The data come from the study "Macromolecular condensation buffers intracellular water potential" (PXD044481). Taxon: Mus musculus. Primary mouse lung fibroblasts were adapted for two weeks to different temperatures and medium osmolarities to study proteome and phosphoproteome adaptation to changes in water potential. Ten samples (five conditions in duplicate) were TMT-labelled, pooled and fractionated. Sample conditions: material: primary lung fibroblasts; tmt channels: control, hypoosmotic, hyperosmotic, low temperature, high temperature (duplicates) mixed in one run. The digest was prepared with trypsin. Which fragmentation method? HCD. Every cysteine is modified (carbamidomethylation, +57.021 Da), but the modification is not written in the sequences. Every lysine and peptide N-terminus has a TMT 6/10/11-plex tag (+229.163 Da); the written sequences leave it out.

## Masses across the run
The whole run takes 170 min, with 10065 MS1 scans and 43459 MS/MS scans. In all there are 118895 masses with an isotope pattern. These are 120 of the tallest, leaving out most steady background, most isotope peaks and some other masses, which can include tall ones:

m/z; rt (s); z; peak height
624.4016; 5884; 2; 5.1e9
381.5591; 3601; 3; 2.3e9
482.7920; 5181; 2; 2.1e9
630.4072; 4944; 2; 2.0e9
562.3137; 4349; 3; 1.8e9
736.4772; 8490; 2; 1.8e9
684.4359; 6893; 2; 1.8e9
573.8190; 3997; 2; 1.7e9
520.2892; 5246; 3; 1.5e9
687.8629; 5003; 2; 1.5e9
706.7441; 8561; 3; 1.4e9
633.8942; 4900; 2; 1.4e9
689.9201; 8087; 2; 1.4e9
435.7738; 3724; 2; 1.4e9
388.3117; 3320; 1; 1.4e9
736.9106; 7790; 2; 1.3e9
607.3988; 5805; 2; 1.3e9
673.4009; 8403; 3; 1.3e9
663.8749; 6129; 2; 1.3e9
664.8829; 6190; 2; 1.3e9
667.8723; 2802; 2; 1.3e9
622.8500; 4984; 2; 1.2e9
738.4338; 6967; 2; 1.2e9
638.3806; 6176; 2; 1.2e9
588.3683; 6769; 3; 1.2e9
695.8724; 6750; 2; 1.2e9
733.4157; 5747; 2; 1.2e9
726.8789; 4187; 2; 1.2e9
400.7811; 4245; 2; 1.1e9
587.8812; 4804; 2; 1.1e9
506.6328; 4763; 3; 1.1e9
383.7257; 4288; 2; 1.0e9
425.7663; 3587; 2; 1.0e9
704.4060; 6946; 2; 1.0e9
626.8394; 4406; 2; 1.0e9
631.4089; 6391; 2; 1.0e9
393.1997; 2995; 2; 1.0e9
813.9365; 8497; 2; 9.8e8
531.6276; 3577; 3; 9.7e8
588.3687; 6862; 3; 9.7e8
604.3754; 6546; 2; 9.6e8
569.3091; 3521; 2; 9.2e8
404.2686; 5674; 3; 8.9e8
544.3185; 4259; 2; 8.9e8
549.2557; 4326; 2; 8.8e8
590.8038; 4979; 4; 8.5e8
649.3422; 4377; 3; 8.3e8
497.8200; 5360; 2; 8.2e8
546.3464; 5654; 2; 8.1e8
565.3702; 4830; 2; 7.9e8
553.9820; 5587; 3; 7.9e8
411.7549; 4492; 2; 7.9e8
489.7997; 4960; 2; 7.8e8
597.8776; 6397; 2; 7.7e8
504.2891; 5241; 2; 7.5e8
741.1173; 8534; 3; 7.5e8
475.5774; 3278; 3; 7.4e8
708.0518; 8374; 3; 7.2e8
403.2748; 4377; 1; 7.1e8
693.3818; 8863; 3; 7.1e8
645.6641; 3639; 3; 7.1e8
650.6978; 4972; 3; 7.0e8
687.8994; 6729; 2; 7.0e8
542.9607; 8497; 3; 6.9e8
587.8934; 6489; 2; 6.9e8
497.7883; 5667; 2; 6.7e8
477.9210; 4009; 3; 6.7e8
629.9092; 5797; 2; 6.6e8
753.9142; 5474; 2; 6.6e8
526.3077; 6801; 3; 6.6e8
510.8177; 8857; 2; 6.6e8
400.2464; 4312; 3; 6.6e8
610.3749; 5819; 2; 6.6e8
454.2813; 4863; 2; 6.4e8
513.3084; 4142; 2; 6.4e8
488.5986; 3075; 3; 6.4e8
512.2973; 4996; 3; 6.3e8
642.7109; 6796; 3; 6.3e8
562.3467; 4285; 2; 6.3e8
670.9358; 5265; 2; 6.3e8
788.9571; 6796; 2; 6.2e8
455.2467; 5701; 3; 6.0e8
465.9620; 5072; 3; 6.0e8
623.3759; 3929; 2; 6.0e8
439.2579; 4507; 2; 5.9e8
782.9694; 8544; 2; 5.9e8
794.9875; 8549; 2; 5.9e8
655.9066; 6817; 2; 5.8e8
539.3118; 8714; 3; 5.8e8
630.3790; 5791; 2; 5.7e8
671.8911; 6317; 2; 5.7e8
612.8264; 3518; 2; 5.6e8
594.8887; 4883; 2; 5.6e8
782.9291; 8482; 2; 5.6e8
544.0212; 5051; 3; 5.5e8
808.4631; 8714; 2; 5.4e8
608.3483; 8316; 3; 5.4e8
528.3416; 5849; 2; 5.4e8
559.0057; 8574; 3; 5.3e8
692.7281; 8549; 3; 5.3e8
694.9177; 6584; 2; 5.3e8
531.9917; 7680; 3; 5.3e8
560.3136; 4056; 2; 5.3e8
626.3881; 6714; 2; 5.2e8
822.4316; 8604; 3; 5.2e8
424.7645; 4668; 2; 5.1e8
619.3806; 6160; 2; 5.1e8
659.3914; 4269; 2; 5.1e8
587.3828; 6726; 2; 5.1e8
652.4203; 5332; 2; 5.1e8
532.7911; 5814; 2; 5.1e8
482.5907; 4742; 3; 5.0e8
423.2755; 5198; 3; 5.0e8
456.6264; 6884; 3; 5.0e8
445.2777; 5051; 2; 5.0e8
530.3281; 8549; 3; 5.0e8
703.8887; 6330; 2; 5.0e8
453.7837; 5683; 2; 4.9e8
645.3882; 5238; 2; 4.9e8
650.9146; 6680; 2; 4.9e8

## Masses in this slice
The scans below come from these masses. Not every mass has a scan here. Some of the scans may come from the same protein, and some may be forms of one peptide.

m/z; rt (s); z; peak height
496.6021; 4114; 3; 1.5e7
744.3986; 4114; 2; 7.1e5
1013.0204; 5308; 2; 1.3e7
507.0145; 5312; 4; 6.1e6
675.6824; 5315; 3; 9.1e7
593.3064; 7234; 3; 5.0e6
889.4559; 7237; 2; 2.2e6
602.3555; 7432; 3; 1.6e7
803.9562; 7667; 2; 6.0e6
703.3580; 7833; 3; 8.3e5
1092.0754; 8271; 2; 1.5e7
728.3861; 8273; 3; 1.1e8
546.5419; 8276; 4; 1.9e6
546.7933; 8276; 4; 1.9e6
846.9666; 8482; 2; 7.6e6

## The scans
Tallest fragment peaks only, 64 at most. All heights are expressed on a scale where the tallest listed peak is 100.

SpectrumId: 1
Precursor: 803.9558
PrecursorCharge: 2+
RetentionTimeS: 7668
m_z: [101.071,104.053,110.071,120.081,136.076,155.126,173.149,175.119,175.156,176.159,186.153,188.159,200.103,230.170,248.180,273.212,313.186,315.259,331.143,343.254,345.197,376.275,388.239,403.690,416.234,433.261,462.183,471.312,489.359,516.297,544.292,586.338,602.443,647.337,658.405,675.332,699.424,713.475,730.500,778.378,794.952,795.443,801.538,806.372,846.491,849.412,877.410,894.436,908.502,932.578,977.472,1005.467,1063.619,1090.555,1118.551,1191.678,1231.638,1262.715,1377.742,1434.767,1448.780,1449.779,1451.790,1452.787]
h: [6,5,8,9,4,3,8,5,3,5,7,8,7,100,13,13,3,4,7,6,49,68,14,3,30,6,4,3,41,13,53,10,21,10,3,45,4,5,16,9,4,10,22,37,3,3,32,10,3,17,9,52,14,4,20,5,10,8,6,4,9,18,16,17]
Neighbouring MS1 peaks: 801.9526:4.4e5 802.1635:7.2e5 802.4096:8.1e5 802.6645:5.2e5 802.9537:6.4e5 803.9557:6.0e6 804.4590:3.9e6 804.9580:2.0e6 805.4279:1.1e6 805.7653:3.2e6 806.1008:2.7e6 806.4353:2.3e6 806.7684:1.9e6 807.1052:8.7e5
Ion assignments: y1 at 376.275, y2 at 489.359, y3 at 602.443, y4 at 730.500, y5 at 801.538, y6 at 932.578, y7 at 1063.619, y8 at 1191.678, y9 at 1262.715, b1 at 345.197, b2 at 416.234, b3 at 544.292, b4 at 675.332, b5 at 806.372, b6 at 877.410, b7 at 1005.467, b8 at 1118.551, b9 at 1231.638, y4-17 at 713.475, a2 at 388.239, a3 at 516.297, a4 at 647.337, a5 at 778.378, a6 at 849.412, a7 at 977.472, a8 at 1090.555, precursor-18^2+ at 794.952, precursor-17^2+ at 795.443, AQ internal at 200.103, AQI internal at 313.186, AQM internal at 331.143, AQMM internal at 462.183, imm Q at 101.071, imm M at 104.053, whole tag at 230.170
Ranked matches:
  DAQMMAQILK, probability 99%
From: Transcription initiation factor TFIID subunit 9 (Taf9, Q8VI33)

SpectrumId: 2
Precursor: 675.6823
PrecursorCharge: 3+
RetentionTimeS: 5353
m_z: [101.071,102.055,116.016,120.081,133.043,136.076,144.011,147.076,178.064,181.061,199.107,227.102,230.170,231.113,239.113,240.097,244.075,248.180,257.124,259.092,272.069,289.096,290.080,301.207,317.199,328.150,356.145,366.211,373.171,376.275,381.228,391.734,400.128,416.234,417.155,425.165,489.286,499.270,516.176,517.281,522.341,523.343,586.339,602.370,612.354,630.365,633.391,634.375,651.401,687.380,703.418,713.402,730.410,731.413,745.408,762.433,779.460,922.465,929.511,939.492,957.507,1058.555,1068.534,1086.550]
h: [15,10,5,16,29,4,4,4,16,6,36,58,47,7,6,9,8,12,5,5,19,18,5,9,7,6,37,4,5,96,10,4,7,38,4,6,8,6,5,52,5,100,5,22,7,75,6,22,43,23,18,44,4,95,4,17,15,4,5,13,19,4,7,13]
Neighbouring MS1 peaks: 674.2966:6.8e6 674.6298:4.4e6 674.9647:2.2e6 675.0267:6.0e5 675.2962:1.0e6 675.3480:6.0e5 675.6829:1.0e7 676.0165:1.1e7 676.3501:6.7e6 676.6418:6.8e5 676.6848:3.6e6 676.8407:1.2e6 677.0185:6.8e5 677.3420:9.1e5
Ion assignments: y1 at 376.275, y2 at 523.343, y3 at 651.401, y4 at 779.460, y5 at 939.492, y6 at 1068.534, b1 at 301.207, b2 at 416.234, b3 at 517.281, b4 at 630.365, b5 at 731.413, b7 at 957.507, b8 at 1086.550, y3-18 at 633.391, y3-17 at 634.375, y4-17 at 762.433, y5-17 at 922.465, b3-18 at 499.270, b4-18 at 612.354, b5-18 at 713.402, a3 at 489.286, a4 at 602.370, a5 at 703.418, a7 at 929.511, a8 at 1058.555, TP internal at 199.107, PE internal at 227.102, QQ internal at 257.124, EE internal at 259.092, EC-18 internal at 272.069, CQ internal at 289.096, EC internal at 290.080, TPE internal at 328.150, PEE internal at 356.145, CQQ internal at 417.155, PEEC internal at 516.176, imm Q at 101.071, imm E at 102.055, imm F at 120.081, imm C(cam) at 133.043, whole tag at 230.170
Ranked matches:
  ADTLTPEECQQFK, probability 99%
From: Septin-7 (Septin7, O55131)

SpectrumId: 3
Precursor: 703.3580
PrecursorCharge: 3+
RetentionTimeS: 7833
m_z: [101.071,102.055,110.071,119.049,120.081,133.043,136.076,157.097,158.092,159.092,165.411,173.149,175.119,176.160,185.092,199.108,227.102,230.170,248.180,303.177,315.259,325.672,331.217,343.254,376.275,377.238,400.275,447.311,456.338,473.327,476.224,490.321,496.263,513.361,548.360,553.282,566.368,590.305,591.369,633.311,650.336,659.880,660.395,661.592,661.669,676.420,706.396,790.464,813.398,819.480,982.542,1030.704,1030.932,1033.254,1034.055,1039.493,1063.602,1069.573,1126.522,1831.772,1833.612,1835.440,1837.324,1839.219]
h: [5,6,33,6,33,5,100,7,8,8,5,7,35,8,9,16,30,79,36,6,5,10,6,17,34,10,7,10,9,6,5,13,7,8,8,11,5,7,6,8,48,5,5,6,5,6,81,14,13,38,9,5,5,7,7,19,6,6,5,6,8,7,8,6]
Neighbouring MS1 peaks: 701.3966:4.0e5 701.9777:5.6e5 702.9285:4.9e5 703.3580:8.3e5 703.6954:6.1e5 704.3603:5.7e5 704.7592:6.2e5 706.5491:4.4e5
Ion assignments: y1 at 175.119, y4 at 496.263, y5 at 553.282, y6 at 650.336, y6^2+ at 325.672, y7 at 813.398, y9 at 1039.493, y10 at 1126.522, b1 at 377.238, b2 at 490.321, b3 at 591.369, b4 at 706.396, b5 at 819.480, b6 at 982.542, b7 at 1069.573, y1-17 at 158.092, y6-17 at 633.311, SP-28 internal at 157.097, SP internal at 185.092, PE-28 internal at 199.108, PE internal at 227.102, PGPSH internal at 476.224, imm E at 102.055, imm H at 110.071, imm F at 120.081, imm Y at 136.076, whole tag at 230.170
Ranked matches:
  FLTDLYSPEYPGPSHR, probability 99%
From: Septin-7 (Septin7, O55131)

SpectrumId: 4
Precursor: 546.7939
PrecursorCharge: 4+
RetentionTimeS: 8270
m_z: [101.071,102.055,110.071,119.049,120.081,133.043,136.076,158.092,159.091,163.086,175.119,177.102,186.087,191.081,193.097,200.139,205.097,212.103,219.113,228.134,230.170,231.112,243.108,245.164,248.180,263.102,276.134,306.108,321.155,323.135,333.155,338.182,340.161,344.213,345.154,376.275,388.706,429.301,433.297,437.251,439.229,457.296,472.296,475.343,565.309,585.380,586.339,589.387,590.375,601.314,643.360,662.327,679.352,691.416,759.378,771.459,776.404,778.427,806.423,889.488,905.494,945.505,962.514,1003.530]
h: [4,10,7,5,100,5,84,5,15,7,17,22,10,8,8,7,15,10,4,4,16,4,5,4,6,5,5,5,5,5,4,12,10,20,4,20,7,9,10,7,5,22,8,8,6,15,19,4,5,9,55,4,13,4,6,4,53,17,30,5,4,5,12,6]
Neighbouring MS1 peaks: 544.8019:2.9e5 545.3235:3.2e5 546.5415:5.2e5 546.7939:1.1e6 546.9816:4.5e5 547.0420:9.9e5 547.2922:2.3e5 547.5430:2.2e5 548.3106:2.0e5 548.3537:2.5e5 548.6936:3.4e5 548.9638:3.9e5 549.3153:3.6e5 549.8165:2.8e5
Ion assignments: y1 at 175.119, y2 at 338.182, y3 at 437.251, y4 at 565.309, y5 at 679.352, y6 at 776.404, y6^2+ at 388.706, y7 at 889.488, y8 at 1003.530, b1 at 344.213, b2 at 457.296, b3 at 586.339, b4 at 643.360, b5 at 806.423, b6 at 905.494, b7 at 962.514, y1-17 at 158.092, y2-17 at 321.155, y5-17 at 662.327, y6-17 at 759.378, a2 at 429.301, a5 at 778.427, GF-28 internal at 177.102, AN internal at 186.087, NL-28 internal at 200.139, GF internal at 205.097, PN internal at 212.103, FA internal at 219.113, NL internal at 228.134, NQ internal at 243.108, GFA internal at 276.134, FAN internal at 333.155, PNQ internal at 340.161, NLPN internal at 439.229, imm Q at 101.071, imm E at 102.055, imm F at 120.081, imm Y at 136.076, whole tag at 230.170
Ranked matches:
  NLEGYVGFANLPNQVYR selected as M+1, probability 99%
From: Septin-7 (Septin7, O55131)

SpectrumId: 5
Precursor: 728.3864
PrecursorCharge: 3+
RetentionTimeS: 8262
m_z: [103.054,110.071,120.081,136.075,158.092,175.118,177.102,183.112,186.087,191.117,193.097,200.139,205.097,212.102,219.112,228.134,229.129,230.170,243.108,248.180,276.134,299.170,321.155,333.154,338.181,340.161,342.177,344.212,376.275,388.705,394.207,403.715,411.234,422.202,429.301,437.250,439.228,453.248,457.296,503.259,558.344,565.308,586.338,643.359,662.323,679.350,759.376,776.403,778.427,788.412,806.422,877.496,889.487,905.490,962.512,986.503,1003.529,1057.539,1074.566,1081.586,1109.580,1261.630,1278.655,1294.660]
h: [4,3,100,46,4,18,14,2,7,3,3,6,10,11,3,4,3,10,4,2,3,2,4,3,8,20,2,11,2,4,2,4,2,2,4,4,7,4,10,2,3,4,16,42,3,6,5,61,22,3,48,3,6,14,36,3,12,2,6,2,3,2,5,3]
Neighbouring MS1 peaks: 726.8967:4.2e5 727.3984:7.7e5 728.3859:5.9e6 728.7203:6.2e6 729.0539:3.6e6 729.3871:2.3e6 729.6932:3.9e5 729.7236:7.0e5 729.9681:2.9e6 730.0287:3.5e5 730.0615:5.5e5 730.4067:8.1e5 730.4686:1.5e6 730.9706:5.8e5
Ion assignments: y1 at 175.118, y2 at 338.181, y3 at 437.250, y4 at 565.308, y5 at 679.350, y6 at 776.403, y6^2+ at 388.705, y7 at 889.487, y8 at 1003.529, y9 at 1074.566, y11 at 1278.655, b1 at 344.212, b2 at 457.296, b3 at 586.338, b4 at 643.359, b5 at 806.422, b6 at 905.490, b7 at 962.512, b8 at 1109.580, b10 at 1294.660, y1-17 at 158.092, y2-17 at 321.155, y5-17 at 662.323, y6-17 at 759.376, y8-17 at 986.503, y9-17 at 1057.539, y11-17 at 1261.630, b5-18 at 788.412, a2 at 429.301, a3 at 558.344, a5 at 778.427, a6 at 877.496, a8 at 1081.586, GF-28 internal at 177.102, AN internal at 186.087, FA-28 internal at 191.117, NL-28 internal at 200.139, GF internal at 205.097, PN internal at 212.102, FA internal at 219.112, NL internal at 228.134, NQ internal at 243.108, GFA internal at 276.134, ANL internal at 299.170, FAN internal at 333.154, PNQ internal at 340.161, NQV internal at 342.177, NLPN internal at 439.228, LPNQ internal at 453.248, imm F at 120.081, imm Y at 136.075, whole tag at 230.170
Ranked matches:
  NLEGYVGFANLPNQVYR, probability 99%
From: Septin-7 (Septin7, O55131)

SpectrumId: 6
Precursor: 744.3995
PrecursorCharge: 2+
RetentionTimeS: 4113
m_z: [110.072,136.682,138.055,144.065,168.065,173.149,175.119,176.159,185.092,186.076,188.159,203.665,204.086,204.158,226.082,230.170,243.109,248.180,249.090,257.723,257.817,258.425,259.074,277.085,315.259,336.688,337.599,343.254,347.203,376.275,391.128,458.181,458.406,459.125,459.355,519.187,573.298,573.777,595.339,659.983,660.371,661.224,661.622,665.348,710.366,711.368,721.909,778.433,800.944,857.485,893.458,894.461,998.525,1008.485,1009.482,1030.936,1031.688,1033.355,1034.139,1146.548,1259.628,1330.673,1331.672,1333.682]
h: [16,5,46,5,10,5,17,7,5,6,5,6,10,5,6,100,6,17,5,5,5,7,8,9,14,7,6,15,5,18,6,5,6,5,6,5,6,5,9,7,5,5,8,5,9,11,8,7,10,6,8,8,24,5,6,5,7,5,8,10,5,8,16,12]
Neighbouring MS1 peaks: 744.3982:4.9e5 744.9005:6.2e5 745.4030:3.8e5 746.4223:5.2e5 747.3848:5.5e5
Ion assignments: y1 at 376.275, y3 at 665.348, y4 at 778.433, y5 at 893.458, y6 at 1008.485, b1 at 343.254, b3 at 595.339, b4 at 710.366, a1 at 315.259, imm H at 110.072, whole tag at 230.170, y5 M+1 at 894.461, y6 M+1 at 1009.482
Ranked matches:
  LHDDLCEK, probability 99%
From: Leucine-rich repeat-containing protein 47 (Lrrc47, Q505F5)

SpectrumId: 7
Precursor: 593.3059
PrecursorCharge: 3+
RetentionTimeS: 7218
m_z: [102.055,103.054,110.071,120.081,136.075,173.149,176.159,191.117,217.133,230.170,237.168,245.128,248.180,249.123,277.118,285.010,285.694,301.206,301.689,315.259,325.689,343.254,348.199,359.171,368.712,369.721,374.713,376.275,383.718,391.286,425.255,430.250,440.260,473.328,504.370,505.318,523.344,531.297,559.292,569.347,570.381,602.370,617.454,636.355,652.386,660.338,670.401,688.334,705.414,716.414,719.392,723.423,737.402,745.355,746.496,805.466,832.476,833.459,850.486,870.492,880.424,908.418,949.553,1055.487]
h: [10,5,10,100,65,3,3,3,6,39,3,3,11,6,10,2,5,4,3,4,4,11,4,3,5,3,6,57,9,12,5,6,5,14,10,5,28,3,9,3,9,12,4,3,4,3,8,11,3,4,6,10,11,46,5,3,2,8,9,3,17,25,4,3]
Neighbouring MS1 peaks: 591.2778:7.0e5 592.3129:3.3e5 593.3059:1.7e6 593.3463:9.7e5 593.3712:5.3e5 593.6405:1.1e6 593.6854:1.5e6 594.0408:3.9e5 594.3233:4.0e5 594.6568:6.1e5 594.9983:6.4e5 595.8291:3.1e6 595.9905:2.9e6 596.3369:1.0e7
Ion assignments: y1 at 376.275, y2 at 523.344, y4 at 723.423, y5 at 870.492, b1 at 301.206, b2 at 430.250, b3 at 559.292, b4 at 688.334, b5 at 745.355, b6 at 908.418, b7 at 1055.487, y4-18 at 705.414, a3 at 531.297, a4 at 660.338, a6 at 880.424, FE-28 internal at 249.123, FE internal at 277.118, imm E at 102.055, imm F at 120.081, imm Y at 136.075, whole tag at 230.170
Ranked matches:
  AEEEGYFEAFK, probability 99%
From: Hsp90 co-chaperone Cdc37-like 1 (Cdc37l1, Q9CZP7)

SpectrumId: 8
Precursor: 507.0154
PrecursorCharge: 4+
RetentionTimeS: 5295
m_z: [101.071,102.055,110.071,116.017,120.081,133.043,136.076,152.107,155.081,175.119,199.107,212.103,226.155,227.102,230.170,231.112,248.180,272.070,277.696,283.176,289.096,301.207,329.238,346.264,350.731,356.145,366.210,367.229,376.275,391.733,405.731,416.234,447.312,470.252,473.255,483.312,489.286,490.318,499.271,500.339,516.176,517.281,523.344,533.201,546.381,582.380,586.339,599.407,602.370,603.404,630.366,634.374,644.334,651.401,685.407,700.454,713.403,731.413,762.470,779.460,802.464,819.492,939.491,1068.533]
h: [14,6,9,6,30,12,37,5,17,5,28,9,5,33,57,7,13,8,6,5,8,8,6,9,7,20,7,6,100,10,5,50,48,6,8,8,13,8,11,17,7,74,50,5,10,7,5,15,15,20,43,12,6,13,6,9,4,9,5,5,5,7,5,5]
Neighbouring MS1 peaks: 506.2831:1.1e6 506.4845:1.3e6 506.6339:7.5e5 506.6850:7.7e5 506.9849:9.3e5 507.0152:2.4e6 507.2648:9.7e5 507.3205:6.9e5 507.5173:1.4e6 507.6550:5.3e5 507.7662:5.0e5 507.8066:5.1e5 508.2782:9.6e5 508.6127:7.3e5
The same neutral mass as scan 2, at another charge. Shared peaks include scan 2's b4, b5, y1, y2, y3, y4, y5 and y6.
Ion assignments: y1 at 376.275, y2 at 523.344, y3 at 651.401, y4 at 779.460, y5 at 939.491, y5^2+ at 470.252, y6 at 1068.533, b1 at 301.207, b2 at 416.234, b3 at 517.281, b4 at 630.366, b5 at 731.413, y3-17 at 634.374, b3-18 at 499.271, b5-18 at 713.403, a3 at 489.286, a4 at 602.370, TP internal at 199.107, PE internal at 227.102, CQ internal at 289.096, PEE internal at 356.145, PEEC internal at 516.176, imm Q at 101.071, imm E at 102.055, imm F at 120.081, imm C(cam) at 133.043, whole tag at 230.170
Ranked matches:
  ADTLTPEECQQFK, probability 99%
From: Septin-7 (Septin7, O55131)

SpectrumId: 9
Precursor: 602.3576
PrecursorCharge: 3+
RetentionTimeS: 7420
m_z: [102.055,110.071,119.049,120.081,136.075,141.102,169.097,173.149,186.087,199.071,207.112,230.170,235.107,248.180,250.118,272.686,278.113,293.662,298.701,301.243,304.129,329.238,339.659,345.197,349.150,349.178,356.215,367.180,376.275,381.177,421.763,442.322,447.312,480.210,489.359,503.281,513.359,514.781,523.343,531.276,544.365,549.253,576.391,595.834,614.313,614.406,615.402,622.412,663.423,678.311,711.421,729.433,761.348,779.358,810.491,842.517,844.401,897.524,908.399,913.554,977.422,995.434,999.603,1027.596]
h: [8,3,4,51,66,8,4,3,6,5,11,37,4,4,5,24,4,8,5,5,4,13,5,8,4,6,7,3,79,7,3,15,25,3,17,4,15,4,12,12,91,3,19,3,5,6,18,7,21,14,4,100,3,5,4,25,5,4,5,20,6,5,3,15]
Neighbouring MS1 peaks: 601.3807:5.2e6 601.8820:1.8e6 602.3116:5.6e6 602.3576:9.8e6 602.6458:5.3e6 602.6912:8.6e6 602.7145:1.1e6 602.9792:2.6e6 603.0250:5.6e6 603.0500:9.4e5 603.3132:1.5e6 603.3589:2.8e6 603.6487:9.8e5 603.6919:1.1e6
Ion assignments: y1 at 376.275, y2 at 447.312, y3 at 544.365, y3^2+ at 272.686, y4 at 615.402, b1 at 329.238, b2 at 442.322, b3 at 513.359, b4 at 614.406, b5 at 729.433, b6 at 842.517, b7 at 913.554, b8 at 1027.596, b5-18 at 711.421, a1 at 301.243, a8 at 999.603, AP-28 internal at 141.102, AP internal at 169.097, AN internal at 186.087, YA-28 internal at 207.112, YA internal at 235.107, NY-28 internal at 250.118, NY internal at 278.113, ANY internal at 349.150, imm Y at 136.075, whole tag at 230.170
Ranked matches:
  VIATDLANYAPAK, probability 99%
From: Sec1 family domain-containing protein 2 (Scfd2, Q8BTY8)

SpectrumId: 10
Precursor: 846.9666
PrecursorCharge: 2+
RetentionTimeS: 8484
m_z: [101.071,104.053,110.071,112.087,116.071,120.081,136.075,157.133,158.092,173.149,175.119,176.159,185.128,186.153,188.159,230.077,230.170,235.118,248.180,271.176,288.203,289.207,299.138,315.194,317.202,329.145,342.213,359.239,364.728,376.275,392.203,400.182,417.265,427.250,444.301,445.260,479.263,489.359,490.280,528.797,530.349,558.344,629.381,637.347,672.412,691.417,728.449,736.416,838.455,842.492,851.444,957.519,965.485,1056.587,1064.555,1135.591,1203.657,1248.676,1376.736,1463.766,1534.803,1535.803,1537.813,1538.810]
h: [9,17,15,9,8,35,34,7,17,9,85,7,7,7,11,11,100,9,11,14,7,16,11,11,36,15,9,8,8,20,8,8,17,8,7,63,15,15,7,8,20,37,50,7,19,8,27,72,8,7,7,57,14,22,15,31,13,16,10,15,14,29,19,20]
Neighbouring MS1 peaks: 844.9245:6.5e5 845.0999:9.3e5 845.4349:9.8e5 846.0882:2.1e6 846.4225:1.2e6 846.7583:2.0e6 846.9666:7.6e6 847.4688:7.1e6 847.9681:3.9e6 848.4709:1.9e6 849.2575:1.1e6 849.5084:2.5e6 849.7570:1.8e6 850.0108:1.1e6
Ion assignments: y1 at 175.119, y2 at 288.203, y3 at 359.239, y4 at 490.280, y5 at 637.347, y6 at 736.416, y7 at 851.444, y8 at 965.485, y9 at 1064.555, y10 at 1135.591, y11 at 1248.676, y12 at 1376.736, b1 at 317.202, b2 at 445.260, b3 at 558.344, b4 at 629.381, b5 at 728.449, b6 at 842.492, b7 at 957.519, b8 at 1056.587, b9 at 1203.657, y1-17 at 158.092, y2-17 at 271.176, y3-17 at 342.213, b2-18 at 427.250, a1 at 289.207, a2 at 417.265, a3 at 530.349, precursor-17^2+ at 838.455, IA-28 internal at 157.133, IA internal at 185.128, ND internal at 230.077, VND internal at 329.145, AVND internal at 400.182, imm Q at 101.071, imm M at 104.053, imm R-17 at 112.087, imm F at 120.081, whole tag at 230.170
Ranked matches:
  SQIAVNDVFMALR, probability 99%
From: Sec1 family domain-containing protein 2 (Scfd2, Q8BTY8)

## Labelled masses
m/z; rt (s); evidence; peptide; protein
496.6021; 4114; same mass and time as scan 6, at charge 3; LHDDLCEK; Lrrc47
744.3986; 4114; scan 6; LHDDLCEK; Lrrc47
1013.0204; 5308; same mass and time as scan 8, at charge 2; ADTLTPEECQQFK; Septin7
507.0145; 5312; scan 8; ADTLTPEECQQFK; Septin7
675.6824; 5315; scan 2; ADTLTPEECQQFK; Septin7
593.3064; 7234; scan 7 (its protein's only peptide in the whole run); AEEEGYFEAFK; Cdc37l1 (rests on one peptide)
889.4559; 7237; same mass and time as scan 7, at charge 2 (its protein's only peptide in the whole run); AEEEGYFEAFK; Cdc37l1 (rests on one peptide)
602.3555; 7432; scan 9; VIATDLANYAPAK; Scfd2
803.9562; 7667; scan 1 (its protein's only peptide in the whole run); DAQMMAQILK; Taf9 (rests on one peptide)
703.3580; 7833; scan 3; FLTDLYSPEYPGPSHR; Septin7
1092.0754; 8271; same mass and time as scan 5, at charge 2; NLEGYVGFANLPNQVYR; Septin7
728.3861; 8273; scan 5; NLEGYVGFANLPNQVYR; Septin7
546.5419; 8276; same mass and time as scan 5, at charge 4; NLEGYVGFANLPNQVYR; Septin7
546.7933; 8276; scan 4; NLEGYVGFANLPNQVYR selected as M+1; Septin7
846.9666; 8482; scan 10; SQIAVNDVFMALR; Scfd2

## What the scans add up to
- Scans 2, 3, 4, 5 and 8: 3 peptides of Septin-7 (Septin7, O55131). These scans cover residues 25-41, 70-85 and 195-207 of its 436 residues.
- Scans 9 and 10: 2 peptides of Sec1 family domain-containing protein 2 (Scfd2, Q8BTY8). These scans cover residues 245-257 and 533-545 of its 684 residues.